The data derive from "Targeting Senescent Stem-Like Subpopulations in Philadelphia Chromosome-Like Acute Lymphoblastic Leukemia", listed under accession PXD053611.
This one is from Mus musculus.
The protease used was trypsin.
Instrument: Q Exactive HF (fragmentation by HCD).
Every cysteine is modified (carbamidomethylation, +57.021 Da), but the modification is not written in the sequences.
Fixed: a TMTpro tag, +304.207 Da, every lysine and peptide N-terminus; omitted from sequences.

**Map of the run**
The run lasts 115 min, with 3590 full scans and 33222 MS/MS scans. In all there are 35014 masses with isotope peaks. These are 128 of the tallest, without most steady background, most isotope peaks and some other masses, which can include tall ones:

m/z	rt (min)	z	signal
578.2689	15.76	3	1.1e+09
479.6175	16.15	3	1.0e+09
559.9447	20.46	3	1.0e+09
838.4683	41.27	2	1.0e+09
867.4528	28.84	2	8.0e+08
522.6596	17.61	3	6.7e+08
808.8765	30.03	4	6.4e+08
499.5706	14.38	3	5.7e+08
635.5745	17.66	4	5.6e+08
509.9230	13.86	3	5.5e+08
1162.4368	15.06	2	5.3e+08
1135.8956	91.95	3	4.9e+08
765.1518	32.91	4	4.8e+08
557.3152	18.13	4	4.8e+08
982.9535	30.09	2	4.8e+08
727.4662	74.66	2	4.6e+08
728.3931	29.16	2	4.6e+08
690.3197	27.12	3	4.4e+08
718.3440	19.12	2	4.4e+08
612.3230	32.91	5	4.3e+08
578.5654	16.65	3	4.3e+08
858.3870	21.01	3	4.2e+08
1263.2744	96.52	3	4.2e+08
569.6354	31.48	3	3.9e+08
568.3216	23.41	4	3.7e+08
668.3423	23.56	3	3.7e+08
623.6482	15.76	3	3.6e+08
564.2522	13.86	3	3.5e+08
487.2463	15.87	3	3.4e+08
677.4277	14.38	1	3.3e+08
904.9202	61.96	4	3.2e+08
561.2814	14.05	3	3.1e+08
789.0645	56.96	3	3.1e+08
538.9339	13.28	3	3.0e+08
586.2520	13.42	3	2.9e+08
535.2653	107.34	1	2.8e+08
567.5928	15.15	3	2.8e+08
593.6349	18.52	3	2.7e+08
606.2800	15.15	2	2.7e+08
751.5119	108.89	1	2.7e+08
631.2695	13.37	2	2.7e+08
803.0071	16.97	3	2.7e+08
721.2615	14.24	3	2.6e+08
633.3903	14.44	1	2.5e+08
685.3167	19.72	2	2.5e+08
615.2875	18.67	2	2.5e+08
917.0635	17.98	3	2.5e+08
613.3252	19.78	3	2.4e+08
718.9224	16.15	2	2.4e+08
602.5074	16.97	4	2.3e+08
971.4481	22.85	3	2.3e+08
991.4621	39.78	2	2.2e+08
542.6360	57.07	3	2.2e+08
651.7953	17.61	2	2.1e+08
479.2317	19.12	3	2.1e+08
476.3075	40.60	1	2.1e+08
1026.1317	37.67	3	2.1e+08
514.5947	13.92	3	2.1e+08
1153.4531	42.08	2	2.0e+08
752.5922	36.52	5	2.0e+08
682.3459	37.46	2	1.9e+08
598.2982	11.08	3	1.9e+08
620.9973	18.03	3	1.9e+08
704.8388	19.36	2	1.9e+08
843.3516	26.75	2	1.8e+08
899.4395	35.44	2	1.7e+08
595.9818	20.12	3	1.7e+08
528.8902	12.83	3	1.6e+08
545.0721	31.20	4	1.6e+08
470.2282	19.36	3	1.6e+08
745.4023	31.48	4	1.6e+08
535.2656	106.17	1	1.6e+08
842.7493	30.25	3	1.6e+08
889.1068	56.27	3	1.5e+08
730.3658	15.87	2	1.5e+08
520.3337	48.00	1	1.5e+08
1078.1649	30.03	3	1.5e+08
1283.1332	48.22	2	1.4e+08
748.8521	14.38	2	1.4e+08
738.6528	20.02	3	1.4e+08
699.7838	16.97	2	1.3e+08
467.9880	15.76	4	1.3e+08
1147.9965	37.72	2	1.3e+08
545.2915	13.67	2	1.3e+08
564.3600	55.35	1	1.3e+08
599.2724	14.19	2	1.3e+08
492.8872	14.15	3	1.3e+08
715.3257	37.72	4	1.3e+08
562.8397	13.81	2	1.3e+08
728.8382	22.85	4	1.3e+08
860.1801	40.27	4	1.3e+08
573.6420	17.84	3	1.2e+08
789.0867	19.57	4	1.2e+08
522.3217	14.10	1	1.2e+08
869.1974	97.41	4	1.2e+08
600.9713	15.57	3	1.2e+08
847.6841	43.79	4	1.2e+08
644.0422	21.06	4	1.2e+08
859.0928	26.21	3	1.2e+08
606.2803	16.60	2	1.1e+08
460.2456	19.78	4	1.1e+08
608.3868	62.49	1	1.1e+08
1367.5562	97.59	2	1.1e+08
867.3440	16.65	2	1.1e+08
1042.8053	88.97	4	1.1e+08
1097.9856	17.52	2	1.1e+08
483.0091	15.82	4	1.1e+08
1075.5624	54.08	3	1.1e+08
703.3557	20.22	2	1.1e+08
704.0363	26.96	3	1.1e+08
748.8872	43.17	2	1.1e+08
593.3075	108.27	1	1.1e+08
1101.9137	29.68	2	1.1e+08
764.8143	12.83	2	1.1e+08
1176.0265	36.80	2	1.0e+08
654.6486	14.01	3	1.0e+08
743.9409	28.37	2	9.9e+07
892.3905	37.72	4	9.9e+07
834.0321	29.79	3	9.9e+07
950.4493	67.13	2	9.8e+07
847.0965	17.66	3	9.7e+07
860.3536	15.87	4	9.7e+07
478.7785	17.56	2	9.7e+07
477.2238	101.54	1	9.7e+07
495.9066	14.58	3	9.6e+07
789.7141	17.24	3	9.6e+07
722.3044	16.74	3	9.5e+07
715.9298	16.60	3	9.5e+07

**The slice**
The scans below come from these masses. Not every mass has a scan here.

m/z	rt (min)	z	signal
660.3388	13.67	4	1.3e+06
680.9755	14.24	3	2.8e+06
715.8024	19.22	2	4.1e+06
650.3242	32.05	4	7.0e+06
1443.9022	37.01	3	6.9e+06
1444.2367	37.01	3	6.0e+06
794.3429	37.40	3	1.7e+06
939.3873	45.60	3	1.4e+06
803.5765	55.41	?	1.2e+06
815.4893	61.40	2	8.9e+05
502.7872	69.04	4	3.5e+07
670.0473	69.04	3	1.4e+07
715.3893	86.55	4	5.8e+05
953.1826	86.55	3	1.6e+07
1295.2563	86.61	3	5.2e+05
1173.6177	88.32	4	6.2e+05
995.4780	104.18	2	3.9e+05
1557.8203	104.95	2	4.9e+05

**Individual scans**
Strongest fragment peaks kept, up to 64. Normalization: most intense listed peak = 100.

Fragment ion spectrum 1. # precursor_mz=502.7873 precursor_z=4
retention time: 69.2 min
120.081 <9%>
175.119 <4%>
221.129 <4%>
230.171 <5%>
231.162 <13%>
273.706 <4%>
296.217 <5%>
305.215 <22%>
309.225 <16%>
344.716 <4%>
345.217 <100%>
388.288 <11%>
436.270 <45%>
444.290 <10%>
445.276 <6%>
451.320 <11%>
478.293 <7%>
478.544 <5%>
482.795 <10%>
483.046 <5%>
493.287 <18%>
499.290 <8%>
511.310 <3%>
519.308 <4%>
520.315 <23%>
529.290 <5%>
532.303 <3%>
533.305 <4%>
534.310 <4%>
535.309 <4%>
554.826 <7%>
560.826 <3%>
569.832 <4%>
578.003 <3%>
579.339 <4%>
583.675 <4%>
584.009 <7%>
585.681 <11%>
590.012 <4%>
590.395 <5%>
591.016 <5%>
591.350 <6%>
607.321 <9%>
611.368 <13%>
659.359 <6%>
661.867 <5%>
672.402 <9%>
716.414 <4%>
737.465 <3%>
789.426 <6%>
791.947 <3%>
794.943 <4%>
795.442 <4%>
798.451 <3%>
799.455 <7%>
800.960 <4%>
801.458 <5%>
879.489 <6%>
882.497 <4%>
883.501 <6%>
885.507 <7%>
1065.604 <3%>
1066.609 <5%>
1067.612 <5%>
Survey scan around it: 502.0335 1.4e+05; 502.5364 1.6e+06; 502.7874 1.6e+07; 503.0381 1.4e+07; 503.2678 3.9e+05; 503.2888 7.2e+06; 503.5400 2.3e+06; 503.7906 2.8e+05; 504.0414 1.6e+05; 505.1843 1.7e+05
Matched peaks: 451.320 y1, 520.315 y6²⁺, 231.162 b1²⁺, 345.217 b3²⁺, 590.395 y2-NH3, 737.465 y3-NH3, 511.310 y6-H2O²⁺, 554.826 y7-H3PO4²⁺, 611.368 y8-H3PO4²⁺, 672.402 b3-NH3, 436.270 b5-H3PO4²⁺, 478.293 precursor-H3PO4⁴⁺, 120.081 imm F, 305.215 tag ion, 478.544 precursor-H3PO4⁴⁺ iso1
Hits:
1. RIDIS[Phospho]PSTFRK (0.98)

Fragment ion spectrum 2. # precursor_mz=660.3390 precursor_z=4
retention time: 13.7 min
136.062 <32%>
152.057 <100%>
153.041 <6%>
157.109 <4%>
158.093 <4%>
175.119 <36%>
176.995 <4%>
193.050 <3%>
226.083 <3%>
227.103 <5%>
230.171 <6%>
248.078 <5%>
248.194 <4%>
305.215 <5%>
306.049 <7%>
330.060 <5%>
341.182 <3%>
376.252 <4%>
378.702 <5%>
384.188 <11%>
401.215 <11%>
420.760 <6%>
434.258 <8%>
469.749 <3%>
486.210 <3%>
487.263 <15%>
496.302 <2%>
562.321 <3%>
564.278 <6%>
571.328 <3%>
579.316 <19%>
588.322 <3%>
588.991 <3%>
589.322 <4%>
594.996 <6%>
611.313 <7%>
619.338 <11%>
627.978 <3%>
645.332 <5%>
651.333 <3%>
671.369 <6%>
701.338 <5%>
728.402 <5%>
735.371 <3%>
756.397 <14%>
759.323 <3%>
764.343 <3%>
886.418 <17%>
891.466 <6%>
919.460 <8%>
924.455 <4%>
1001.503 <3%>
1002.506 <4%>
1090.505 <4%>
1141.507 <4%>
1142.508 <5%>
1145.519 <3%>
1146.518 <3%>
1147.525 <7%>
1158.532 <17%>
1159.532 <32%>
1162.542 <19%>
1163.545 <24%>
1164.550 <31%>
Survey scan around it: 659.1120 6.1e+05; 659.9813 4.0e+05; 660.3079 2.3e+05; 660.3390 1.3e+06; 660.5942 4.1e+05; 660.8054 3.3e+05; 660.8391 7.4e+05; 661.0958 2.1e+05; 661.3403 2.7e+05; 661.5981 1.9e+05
Matched peaks: no ion series assigned
Hits: no confident match

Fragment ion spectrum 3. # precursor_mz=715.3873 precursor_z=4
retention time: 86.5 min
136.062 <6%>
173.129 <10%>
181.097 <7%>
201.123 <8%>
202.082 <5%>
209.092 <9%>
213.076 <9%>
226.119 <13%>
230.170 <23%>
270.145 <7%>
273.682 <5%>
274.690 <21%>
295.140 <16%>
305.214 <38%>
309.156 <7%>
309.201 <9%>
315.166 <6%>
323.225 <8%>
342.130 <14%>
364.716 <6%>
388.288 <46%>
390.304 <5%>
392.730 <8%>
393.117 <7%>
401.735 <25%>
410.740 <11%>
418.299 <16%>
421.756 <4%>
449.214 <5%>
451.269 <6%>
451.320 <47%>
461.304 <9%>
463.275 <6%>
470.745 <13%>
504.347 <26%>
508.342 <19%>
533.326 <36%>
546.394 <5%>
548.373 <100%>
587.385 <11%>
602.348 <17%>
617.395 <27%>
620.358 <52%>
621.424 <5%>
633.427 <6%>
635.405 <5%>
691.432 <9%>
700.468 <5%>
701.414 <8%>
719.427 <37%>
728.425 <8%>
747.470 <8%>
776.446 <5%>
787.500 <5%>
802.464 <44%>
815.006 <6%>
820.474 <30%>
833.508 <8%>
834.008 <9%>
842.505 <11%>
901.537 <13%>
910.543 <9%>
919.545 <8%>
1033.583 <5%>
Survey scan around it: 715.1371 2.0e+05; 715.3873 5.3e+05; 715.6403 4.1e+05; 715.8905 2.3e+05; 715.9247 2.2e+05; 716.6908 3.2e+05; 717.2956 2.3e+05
Matched peaks: 451.320 y1, 548.373 y2, 274.690 y2²⁺, 470.745 y5²⁺, 418.299 b1, 533.326 b2, 620.358 b3, 719.427 b4, 820.474 b5, 919.545 b6, 1033.583 b7, 833.508 b10²⁺, 617.395 y3-H3PO4, 309.201 y3-H3PO4²⁺, 842.505 y5-H3PO4, 421.756 y5-H3PO4²⁺, 602.348 b3-H2O, 701.414 b4-H2O, 802.464 b5-H2O, 901.537 b6-H2O, 910.543 b12-H3PO4²⁺, 390.304 a1, 691.432 a4, 173.129 internal-VT-CO, 201.123 internal-VT, 202.082 internal-NS, 226.119 internal-PQ, 315.166 internal-TVN, 393.117 internal-PQS[Phospho], 504.347 internal-KA, 546.394 internal-LK, 633.427 internal-SLK, 747.470 internal-NSLK, 305.214 tag ion, 834.008 b10²⁺ iso1
Hits:
1. LDSVTVNSLKAT[Phospho]PQS[Phospho]PK with an M+1 precursor (0.95)

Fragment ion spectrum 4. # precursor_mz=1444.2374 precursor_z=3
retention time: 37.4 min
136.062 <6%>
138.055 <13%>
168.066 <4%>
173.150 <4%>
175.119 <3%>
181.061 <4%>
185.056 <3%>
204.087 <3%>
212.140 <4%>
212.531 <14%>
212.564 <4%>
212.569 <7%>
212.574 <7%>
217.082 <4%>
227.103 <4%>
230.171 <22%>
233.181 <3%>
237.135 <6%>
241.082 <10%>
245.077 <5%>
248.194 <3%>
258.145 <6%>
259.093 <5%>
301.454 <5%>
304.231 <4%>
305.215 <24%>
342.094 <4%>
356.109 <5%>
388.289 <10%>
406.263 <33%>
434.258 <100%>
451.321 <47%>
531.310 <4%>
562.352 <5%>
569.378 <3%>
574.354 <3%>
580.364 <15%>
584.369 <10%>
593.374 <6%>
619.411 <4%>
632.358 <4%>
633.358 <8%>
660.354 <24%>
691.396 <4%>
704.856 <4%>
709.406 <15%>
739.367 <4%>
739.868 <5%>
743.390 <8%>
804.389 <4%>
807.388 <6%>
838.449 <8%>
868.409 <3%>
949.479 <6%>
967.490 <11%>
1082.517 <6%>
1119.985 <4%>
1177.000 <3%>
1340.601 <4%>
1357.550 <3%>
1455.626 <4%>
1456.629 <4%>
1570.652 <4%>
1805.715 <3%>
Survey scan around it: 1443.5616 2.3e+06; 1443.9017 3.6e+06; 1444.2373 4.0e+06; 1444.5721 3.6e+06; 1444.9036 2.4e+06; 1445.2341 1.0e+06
Matched peaks: 451.321 y1, 580.364 y2, 709.406 y3, 838.449 y4, 967.490 y5, 1082.517 y6, 1340.601 y8, 1455.626 y9, 1570.652 y10, 434.258 b1, 531.310 b2, 660.354 b3, 807.388 b4, 562.352 y2-H2O, 691.396 y3-H2O, 949.479 y5-H2O, 743.390 b4-CH4SO, 406.263 a1, 632.358 a3, 217.082 internal-ED-CO, 227.103 internal-PE, 241.082 internal-EE-H2O, 245.077 internal-ED, 259.093 internal-EE, 305.215 tag ion, 633.358 a3 iso1, 1456.629 y9 iso1
Hits:
1. EPEM[Oxidation]PGPREES[Phospho]EEEEEDDEDDDEEDEEEEK with an M+2 precursor (0.85)

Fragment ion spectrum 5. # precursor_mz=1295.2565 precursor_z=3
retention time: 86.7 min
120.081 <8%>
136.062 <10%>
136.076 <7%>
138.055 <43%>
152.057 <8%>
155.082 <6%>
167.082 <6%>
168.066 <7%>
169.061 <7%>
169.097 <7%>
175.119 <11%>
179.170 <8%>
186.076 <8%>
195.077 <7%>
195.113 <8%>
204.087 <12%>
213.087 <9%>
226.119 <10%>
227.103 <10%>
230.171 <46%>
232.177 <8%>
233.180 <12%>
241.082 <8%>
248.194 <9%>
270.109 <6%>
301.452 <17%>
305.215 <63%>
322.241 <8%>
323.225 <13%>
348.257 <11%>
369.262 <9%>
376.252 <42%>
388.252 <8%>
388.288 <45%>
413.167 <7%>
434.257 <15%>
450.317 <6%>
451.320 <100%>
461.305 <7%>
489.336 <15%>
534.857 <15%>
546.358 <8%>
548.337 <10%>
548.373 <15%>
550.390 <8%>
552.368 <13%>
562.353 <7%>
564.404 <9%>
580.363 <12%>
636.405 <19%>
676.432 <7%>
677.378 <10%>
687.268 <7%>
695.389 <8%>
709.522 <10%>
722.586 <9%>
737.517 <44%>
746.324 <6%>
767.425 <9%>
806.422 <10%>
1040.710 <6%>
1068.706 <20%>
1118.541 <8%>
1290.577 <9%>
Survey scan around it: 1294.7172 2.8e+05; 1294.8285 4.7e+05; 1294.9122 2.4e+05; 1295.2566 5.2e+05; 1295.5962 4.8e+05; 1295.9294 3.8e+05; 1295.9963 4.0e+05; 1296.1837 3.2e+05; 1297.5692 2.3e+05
Matched peaks: 451.320 y1, 552.368 y2, 376.252 b1, 489.336 b2, 636.405 b3, 1068.706 b4, 534.857 b4²⁺, 348.257 a1, 1040.710 a4, 120.081 imm F, 305.215 tag ion
Hits:
1. ALFKPPEDSQDDESDS[Phospho]DAEEEQT[Phospho]TK (0.30)
2. ALFKPPEDSQDDES[Phospho]DSDAEEEQT[Phospho]TK (0.20)
3. ALFKPPEDS[Phospho]QDDESDSDAEEEQT[Phospho]TK (0.20)
4. ALFKPPEDS[Phospho]QDDESDS[Phospho]DAEEEQTTK (0.05)
Too few site-determining ions to place the modification firmly.

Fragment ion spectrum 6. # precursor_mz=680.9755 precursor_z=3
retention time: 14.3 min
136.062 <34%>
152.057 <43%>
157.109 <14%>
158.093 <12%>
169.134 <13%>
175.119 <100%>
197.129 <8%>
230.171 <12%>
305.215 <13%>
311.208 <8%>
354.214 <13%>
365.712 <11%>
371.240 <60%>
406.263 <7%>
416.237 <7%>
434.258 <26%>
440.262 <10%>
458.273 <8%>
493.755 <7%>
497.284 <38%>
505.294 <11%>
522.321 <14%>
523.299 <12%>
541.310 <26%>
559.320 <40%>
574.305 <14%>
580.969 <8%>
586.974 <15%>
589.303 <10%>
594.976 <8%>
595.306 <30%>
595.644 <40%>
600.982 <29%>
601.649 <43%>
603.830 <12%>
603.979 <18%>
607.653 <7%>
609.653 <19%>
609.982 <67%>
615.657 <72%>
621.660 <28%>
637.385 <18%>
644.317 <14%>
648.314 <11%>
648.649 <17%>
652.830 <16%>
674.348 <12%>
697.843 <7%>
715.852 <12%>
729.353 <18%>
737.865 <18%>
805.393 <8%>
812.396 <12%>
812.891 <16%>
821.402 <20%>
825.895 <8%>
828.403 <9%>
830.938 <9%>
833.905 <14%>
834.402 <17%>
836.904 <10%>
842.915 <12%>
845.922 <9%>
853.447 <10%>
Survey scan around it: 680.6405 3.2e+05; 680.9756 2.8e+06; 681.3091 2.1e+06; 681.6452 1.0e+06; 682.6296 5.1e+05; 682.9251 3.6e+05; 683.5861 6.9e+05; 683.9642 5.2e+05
Matched peaks: 175.119 y1, 371.240 y3, 458.273 y4, 559.320 y5, 674.348 y6, 434.258 b1, 505.294 b2, 828.403 b4, 157.109 y1-H2O, 158.093 y1-NH3, 354.214 y3-NH3, 440.262 y4-H2O, 541.310 y5-H2O, 493.755 y9-H3PO4²⁺, 365.712 b4-H3PO4²⁺, 406.263 a1, 648.314 precursor-H3PO4³⁺, 305.215 tag ion, 648.649 precursor-H3PO4³⁺ iso1
Hits:
1. EAS[Phospho]RESS[Phospho]RDTSPVR (0.45)
2. EAS[Phospho]RES[Phospho]SRDTSPVR (0.40)
3. EAS[Phospho]RESSRDTS[Phospho]PVR (0.10)
4. EAS[Phospho]RESSRDT[Phospho]SPVR (0.05)
Too few site-determining ions to place the modification firmly.

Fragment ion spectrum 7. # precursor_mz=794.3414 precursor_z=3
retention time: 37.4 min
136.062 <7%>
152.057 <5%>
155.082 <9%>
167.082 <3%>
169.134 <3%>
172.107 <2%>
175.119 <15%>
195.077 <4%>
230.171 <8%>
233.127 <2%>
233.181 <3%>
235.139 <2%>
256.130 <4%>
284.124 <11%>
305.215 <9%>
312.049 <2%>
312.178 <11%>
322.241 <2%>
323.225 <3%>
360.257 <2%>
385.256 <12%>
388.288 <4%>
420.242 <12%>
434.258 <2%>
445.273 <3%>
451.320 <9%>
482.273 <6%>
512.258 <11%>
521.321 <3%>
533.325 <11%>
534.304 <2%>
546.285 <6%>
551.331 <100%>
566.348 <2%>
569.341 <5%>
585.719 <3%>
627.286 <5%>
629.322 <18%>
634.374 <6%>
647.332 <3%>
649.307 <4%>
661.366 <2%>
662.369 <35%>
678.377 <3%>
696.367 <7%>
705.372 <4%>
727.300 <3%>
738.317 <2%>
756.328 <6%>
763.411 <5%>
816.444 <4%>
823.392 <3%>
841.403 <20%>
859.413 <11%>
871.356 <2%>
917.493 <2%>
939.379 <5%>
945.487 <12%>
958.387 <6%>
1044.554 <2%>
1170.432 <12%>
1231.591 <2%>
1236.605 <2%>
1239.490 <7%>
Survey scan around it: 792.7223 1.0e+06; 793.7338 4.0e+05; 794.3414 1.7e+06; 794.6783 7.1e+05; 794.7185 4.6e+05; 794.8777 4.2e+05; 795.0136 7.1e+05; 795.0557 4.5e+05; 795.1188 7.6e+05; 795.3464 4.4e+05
Matched peaks: 175.119 y1, 312.178 y2, 512.258 y4, 627.286 y5, 756.328 y6, 871.356 y7, 958.387 y8, 420.242 b1, 533.325 b2, 662.369 b3, 816.444 b5, 945.487 b6, 1044.554 b7, 738.317 y6-H2O, 1239.490 y11-H3PO4, 634.374 a3, 917.493 a6, 284.124 internal-EPG, 305.215 tag ion
Hits:
1. DLEPGEVPS[Phospho]DSDEDAEHR (0.98)

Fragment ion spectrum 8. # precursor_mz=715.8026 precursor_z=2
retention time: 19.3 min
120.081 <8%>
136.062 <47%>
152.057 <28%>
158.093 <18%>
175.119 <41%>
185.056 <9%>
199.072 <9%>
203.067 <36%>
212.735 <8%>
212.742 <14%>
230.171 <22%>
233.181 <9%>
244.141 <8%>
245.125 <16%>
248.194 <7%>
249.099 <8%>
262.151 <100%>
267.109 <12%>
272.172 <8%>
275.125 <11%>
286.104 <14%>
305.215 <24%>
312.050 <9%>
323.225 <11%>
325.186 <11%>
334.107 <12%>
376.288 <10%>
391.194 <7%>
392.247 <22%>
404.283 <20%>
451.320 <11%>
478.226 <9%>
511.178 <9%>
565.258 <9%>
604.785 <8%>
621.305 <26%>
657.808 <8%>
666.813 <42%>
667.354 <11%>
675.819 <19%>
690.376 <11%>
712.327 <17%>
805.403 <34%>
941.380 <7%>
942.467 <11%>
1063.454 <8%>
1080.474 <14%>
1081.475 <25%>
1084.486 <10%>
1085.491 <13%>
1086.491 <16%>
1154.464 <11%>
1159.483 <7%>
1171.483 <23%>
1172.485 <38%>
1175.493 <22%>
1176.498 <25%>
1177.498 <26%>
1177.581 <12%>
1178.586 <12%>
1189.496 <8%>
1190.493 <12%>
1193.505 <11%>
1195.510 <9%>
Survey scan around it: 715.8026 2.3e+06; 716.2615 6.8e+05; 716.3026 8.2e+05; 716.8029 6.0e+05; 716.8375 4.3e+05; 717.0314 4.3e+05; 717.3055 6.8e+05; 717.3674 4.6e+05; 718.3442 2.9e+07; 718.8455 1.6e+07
Matched peaks: 175.119 y1, 262.151 y2, 391.194 y3, 478.226 y4, 565.258 y5, 712.327 y6, 392.247 b1, 158.093 y1-NH3, 244.141 y2-H2O, 245.125 y2-NH3, 941.380 y8-H3PO4, 511.178 y8-H2O²⁺, 621.305 b3-H3PO4, 666.813 precursor-H3PO4²⁺, 120.081 imm F, 305.215 tag ion
Hits:
1. SCS[Phospho]FSSESR (0.98)

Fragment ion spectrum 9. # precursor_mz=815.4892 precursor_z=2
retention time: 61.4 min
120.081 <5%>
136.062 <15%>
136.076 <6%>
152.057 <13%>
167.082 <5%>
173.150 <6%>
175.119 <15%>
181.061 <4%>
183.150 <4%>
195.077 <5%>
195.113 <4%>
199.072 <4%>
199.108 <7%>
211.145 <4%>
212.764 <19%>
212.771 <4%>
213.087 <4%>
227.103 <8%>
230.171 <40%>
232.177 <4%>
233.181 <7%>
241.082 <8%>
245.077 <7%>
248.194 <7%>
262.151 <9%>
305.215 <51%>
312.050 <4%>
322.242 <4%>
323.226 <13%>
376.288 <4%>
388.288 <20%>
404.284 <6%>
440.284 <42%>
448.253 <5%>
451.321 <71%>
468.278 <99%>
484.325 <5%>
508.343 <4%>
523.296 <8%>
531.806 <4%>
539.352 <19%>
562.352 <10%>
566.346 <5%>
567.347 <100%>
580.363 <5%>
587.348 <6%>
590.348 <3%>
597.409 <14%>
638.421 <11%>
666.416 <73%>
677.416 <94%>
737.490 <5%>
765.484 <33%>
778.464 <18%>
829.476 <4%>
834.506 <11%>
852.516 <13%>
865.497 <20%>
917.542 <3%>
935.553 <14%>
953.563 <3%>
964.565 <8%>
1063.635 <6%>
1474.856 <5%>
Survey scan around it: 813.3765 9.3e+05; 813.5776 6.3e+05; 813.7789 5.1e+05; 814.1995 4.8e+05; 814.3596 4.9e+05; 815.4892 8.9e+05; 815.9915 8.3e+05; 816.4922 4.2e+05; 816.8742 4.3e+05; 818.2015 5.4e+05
Matched peaks: 451.321 y1, 580.363 y2, 677.416 y3, 778.464 y4, 865.497 y5, 964.565 y6, 1063.635 y7, 468.278 b1, 567.347 b2, 666.416 b3, 765.484 b4, 852.516 b5, 953.563 b6, 562.352 y2-H2O, 834.506 b5-H2O, 935.553 b6-H2O, 440.284 a1, 539.352 a2, 638.421 a3, 737.490 a4, 199.108 internal-TP, 227.103 internal-PE, 136.076 imm Y, 305.215 tag ion
Hits:
1. YVVVSTPEK (0.99)

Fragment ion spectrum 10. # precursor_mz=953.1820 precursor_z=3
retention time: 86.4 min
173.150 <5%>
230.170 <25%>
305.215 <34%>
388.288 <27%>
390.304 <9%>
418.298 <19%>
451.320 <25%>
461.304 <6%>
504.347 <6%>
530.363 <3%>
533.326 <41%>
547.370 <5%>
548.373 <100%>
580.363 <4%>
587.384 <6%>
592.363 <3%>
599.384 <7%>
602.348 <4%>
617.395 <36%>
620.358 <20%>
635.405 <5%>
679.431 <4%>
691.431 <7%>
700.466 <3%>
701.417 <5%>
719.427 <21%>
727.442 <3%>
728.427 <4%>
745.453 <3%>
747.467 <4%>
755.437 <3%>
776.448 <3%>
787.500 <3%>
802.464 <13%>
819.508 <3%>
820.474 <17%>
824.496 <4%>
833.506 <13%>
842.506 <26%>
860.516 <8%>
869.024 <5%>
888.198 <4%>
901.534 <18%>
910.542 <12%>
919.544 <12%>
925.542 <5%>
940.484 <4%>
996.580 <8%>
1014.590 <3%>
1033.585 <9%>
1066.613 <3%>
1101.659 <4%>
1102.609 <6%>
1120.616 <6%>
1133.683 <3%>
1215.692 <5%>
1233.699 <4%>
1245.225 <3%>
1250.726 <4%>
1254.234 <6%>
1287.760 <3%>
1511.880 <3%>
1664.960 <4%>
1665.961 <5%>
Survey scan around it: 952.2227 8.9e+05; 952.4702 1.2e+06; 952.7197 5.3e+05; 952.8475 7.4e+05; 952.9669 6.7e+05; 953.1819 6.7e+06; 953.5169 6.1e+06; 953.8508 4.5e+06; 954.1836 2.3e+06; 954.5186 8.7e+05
Matched peaks: 451.320 y1, 548.373 y2, 940.484 y5, 418.298 b1, 533.326 b2, 620.358 b3, 719.427 b4, 820.474 b5, 919.544 b6, 1033.585 b7, 1120.616 b8, 1233.699 b9, 833.506 b10²⁺, 869.024 b11²⁺, 530.363 y2-H2O, 617.395 y3-H3PO4, 745.453 y4-H3PO4, 842.506 y5-H3PO4, 602.348 b3-H2O, 701.417 b4-H2O, 802.464 b5-H2O, 901.534 b6-H2O, 1102.609 b8-H2O, 1215.692 b9-H2O, 824.496 b10-H2O²⁺, 860.516 b11-NH3²⁺, 910.542 b12-H3PO4²⁺, 390.304 a1, 592.363 a3, 691.431 a4, 504.347 internal-KA, 747.467 internal-NSLK, 305.215 tag ion
Hits:
1. LDSVTVNSLKAT[Phospho]PQS[Phospho]PK (0.98)

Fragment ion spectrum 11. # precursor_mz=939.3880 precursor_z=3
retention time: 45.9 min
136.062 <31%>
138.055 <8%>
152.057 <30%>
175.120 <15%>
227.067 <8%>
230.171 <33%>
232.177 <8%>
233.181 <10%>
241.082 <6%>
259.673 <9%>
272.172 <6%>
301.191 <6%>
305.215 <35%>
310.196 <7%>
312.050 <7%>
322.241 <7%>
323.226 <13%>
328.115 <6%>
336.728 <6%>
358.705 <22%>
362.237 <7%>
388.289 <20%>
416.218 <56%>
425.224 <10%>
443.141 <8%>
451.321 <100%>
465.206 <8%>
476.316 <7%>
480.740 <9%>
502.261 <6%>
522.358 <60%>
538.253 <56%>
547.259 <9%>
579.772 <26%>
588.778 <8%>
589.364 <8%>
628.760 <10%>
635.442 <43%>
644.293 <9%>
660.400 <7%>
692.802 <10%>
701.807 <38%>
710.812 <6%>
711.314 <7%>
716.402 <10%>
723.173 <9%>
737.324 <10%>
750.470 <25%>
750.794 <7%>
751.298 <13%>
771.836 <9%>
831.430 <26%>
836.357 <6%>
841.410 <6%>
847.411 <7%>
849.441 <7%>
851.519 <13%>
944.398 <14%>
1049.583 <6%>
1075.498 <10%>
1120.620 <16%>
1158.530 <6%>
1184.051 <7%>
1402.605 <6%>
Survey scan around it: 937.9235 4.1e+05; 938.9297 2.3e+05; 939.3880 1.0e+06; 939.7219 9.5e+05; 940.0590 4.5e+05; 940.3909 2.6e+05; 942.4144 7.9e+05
Matched peaks: 451.321 y1, 522.358 y2, 635.442 y3, 750.470 y4, 851.519 y5, 362.237 b1, 259.673 b2²⁺, 465.206 b5²⁺, 1049.583 y7-H3PO4, 1120.620 y8-H3PO4, 716.402 b4-H3PO4, 358.705 b4-H3PO4²⁺, 831.430 b5-H3PO4, 416.218 b5-H3PO4²⁺, 480.740 b6-H3PO4²⁺, 1075.498 b7-H3PO4, 538.253 b7-H3PO4²⁺, 628.760 b8-H3PO4²⁺, 750.794 b10-H3PO4²⁺, 305.215 tag ion
Hits:
1. GRES[Phospho]DEDT[Phospho]EDAS[Phospho]ETDLAK (0.95)

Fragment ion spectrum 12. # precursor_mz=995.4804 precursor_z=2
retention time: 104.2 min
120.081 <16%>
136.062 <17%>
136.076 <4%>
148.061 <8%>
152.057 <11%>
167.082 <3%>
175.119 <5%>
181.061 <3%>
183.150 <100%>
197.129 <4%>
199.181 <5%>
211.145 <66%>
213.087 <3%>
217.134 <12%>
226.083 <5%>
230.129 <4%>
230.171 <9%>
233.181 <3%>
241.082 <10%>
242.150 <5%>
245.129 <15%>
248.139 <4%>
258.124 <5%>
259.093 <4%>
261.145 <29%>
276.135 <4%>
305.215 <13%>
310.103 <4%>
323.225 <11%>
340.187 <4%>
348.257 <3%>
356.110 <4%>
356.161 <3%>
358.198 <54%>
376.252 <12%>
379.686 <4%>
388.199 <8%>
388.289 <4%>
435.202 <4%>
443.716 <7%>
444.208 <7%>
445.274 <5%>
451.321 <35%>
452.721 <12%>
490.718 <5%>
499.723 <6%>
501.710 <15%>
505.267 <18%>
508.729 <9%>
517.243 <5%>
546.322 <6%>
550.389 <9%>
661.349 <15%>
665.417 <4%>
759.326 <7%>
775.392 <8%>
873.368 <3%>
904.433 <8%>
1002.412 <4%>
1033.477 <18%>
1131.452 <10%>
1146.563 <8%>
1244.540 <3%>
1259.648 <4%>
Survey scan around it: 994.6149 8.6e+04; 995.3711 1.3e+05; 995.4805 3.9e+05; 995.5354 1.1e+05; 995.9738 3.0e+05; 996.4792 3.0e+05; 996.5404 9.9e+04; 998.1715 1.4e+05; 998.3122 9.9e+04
Matched peaks: 148.061 y1, 261.145 y2, 358.198 y3, 505.267 y4, 376.252 b1, 759.326 b4, 873.368 b5, 1002.412 b6, 1131.452 b7, 1244.540 b8, 340.187 y3-H2O, 445.274 b2-H3PO4, 546.322 b3-H3PO4, 661.349 b4-H3PO4, 775.392 b5-H3PO4, 904.433 b6-H3PO4, 1033.477 b7-H3PO4, 1146.563 b8-H3PO4, 1259.648 b9-H3PO4, 348.257 a1, 120.081 imm F, 305.215 tag ion
Hits:
1. AS[Phospho]TDNEELLQFPLE (0.75)
2. AST[Phospho]DNEELLQFPLE (0.15)
Too few site-determining ions to place the modification firmly.

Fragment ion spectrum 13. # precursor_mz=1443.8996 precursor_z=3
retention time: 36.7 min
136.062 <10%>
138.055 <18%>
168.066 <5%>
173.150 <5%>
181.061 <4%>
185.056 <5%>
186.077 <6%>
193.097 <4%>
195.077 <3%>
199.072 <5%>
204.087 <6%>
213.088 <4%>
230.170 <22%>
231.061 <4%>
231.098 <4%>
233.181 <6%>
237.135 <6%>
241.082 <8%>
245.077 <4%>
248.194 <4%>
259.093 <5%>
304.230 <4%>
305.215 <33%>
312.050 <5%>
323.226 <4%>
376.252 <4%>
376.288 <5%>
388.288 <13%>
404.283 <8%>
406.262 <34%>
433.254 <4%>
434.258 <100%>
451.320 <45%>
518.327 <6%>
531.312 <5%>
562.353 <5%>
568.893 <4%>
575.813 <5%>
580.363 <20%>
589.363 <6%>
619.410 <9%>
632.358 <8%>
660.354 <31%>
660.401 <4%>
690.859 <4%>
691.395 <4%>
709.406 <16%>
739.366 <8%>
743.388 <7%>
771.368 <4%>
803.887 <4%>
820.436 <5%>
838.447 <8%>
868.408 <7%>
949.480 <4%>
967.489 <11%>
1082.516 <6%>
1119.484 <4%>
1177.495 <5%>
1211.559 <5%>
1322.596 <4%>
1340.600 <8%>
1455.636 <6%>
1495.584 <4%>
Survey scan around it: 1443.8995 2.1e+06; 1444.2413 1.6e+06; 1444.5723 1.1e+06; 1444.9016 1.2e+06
Matched peaks: 451.320 y1, 580.363 y2, 709.406 y3, 838.447 y4, 967.489 y5, 1082.516 y6, 1211.559 y7, 1340.600 y8, 1455.636 y9, 434.258 b1, 531.312 b2, 660.354 b3, 562.353 y2-H2O, 691.395 y3-H2O, 820.436 y4-H2O, 949.480 y5-H2O, 1322.596 y8-H2O, 743.388 b4-CH4SO, 771.368 b11-H3PO4²⁺, 406.262 a1, 632.358 a3, 231.061 internal-DD, 231.098 internal-EE-CO, 241.082 internal-EE-H2O, 245.077 internal-ED, 259.093 internal-EE, 305.215 tag ion
Hits:
1. EPEM[Oxidation]PGPREES[Phospho]EEEEEDDEDDDEEDEEEEK with an M+1 precursor (0.45)
2. EPEMP[Oxidation]GPREES[Phospho]EEEEEDDEDDDEEDEEEEK with an M+1 precursor (0.45)
Too few site-determining ions to place the modification firmly.

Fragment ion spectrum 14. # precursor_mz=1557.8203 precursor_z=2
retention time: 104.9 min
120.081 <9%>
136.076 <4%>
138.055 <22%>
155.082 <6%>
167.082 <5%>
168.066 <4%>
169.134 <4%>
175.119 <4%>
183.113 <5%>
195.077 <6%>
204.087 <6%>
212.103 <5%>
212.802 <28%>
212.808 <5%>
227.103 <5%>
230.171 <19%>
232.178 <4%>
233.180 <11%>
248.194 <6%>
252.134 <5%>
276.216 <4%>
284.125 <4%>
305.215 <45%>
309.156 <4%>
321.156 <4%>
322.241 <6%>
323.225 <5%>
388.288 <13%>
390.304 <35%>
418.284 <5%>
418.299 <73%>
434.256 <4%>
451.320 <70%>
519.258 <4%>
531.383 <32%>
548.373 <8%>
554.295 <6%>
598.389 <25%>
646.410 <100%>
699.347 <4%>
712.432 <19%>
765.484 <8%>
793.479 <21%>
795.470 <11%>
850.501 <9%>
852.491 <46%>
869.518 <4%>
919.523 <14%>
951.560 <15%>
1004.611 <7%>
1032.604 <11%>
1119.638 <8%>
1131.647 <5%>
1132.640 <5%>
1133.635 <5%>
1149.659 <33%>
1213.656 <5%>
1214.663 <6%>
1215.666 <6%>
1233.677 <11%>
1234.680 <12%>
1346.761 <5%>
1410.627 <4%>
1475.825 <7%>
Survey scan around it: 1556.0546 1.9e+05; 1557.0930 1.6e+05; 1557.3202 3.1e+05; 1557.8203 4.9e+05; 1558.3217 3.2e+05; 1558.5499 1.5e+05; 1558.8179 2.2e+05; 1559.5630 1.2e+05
Matched peaks: 451.320 y1, 598.389 y2, 712.432 y3, 1213.656 y8, 418.299 b1, 531.383 b2, 646.410 b3, 793.479 b4, 850.501 b5, 795.470 y4-CH4SO, 852.491 y5-CH4SO, 951.560 y6-CH4SO, 1149.659 y8-CH4SO, 919.523 b6-H3PO4, 1032.604 b7-H3PO4, 1119.638 b8-H3PO4, 1233.677 b9-H3PO4, 1346.761 b10-H3PO4, 390.304 a1, 765.484 a4, 120.081 imm F, 305.215 tag ion, 1214.663 y8 iso1, 1215.666 y8 iso2, 1234.680 b9-H3PO4 iso1
Hits:
1. LLDFGS[Phospho]LSNLQVTQPTVGM[Oxidation]NFK with an M+1 precursor (0.65)
2. LLDFGSLS[Phospho]NLQVTQPTVGM[Oxidation]NFK with an M+1 precursor (0.25)
Too few site-determining ions to place the modification firmly.

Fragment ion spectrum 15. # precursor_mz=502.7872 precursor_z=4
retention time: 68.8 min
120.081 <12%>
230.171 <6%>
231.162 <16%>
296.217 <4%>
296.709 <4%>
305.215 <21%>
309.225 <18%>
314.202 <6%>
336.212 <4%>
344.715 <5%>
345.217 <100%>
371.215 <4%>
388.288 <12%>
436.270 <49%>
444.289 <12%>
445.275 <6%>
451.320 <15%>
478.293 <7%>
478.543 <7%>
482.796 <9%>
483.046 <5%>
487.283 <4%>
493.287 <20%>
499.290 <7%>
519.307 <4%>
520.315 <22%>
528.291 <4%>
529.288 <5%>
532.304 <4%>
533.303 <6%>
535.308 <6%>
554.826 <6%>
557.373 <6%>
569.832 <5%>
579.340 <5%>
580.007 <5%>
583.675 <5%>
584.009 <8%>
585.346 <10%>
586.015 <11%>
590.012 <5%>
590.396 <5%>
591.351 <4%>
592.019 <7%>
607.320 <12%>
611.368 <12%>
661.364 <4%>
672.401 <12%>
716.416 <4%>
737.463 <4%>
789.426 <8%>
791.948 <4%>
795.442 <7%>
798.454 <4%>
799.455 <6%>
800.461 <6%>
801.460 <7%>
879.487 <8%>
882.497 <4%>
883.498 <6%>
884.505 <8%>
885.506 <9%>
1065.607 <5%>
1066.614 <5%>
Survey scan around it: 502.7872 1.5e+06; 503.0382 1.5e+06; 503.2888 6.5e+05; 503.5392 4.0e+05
The same precursor as scan 1 and at about the same time. The peaks in common include that scan's b1²⁺, b3²⁺, y1 and y6²⁺.
Matched peaks: 451.320 y1, 520.315 y6²⁺, 231.162 b1²⁺, 345.217 b3²⁺, 590.396 y2-NH3, 737.463 y3-NH3, 554.826 y7-H3PO4²⁺, 611.368 y8-H3PO4²⁺, 557.373 b2-NH3, 672.401 b3-NH3, 336.212 b3-H2O²⁺, 436.270 b5-H3PO4²⁺, 478.293 precursor-H3PO4⁴⁺, 120.081 imm F, 305.215 tag ion, 478.543 precursor-H3PO4⁴⁺ iso1
Hits:
1. RIDIS[Phospho]PSTFRK (0.98)

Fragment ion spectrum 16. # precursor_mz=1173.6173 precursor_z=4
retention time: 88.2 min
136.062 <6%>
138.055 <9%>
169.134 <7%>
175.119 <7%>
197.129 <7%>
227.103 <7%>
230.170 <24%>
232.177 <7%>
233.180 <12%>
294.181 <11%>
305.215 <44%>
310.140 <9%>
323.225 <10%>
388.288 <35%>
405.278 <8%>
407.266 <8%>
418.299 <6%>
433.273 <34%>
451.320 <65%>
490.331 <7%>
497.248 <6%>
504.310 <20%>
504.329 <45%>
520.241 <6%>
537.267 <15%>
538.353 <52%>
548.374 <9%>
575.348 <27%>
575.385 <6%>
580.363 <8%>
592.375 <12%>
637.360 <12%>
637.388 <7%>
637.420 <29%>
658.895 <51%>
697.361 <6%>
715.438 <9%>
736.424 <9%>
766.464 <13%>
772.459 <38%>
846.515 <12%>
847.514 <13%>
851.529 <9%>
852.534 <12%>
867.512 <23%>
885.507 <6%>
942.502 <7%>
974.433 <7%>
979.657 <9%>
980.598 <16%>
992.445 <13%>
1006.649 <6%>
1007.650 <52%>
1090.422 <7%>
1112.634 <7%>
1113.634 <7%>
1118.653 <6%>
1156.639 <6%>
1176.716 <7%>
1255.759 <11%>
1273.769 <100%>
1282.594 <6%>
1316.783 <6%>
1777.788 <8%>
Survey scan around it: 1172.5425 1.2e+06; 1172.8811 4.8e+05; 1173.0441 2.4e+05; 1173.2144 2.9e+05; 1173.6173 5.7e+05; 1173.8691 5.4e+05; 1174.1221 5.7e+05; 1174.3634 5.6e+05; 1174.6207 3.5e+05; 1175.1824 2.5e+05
Matched peaks: 451.320 y1, 538.353 y2, 637.420 y3, 766.464 y4, 867.512 y5, 980.598 y6, 1176.716 y8, 1273.769 y9, 637.388 y9²⁺, 433.273 b1, 504.310 b2, 575.348 b3, 1007.650 b4, 504.329 b4²⁺, 1316.783 b7, 658.895 b7²⁺, 715.438 b8²⁺, 772.459 b9²⁺, 885.507 b11²⁺, 1255.759 y9-H2O, 592.375 b6-H2O²⁺, 405.278 a1, 979.657 a4, 169.134 internal-PV-CO, 197.129 internal-PV, 227.103 internal-PE, 294.181 internal-PPV, 310.140 internal-PPD, 407.266 internal-PPVL, 537.267 internal-PPDLN, 575.385 internal-AAK, 637.360 internal-PPVLTE, 305.215 tag ion
Hits:
1. QAAKPPDLNPETEESIPSRSS[Phospho]PEGPDPPVLTEVSK (0.45)
2. QAAKPPDLNPETEES[Phospho]IPSRSSPEGPDPPVLTEVSK (0.15)
3. QAAKPPDLNPETEESIPSRS[Phospho]SPEGPDPPVLTEVSK (0.10)
4. QAAKPPDLNPETEESIPS[Phospho]RSSPEGPDPPVLTEVSK (0.10)
Too few site-determining ions to place the modification firmly.

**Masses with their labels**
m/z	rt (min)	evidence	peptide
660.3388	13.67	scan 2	no label
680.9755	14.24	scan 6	EAS[Phospho]RESS[Phospho]RDTSPVR (site uncertain)
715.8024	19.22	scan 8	SCS[Phospho]FSSESR
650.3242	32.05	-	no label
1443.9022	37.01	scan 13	EPEM[Oxidation]PGPREES[Phospho]EEEEEDDEDDDEEDEEEEK with an M+1 precursor (site uncertain)
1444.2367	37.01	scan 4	EPEM[Oxidation]PGPREES[Phospho]EEEEEDDEDDDEEDEEEEK with an M+2 precursor
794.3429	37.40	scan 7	DLEPGEVPS[Phospho]DSDEDAEHR
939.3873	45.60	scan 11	GRES[Phospho]DEDT[Phospho]EDAS[Phospho]ETDLAK
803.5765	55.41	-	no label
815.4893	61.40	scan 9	YVVVSTPEK
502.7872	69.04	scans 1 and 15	RIDIS[Phospho]PSTFRK
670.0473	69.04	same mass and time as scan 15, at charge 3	RIDIS[Phospho]PSTFRK
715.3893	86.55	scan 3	LDSVTVNSLKAT[Phospho]PQS[Phospho]PK with an M+1 precursor
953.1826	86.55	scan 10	LDSVTVNSLKAT[Phospho]PQS[Phospho]PK
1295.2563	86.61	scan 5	ALFKPPEDSQDDESDS[Phospho]DAEEEQT[Phospho]TK (only a guess)
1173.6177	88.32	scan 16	QAAKPPDLNPETEESIPSRSS[Phospho]PEGPDPPVLTEVSK (site uncertain)
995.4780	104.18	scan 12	AS[Phospho]TDNEELLQFPLE (site uncertain)
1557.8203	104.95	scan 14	LLDFGS[Phospho]LSNLQVTQPTVGM[Oxidation]NFK with an M+1 precursor (site uncertain)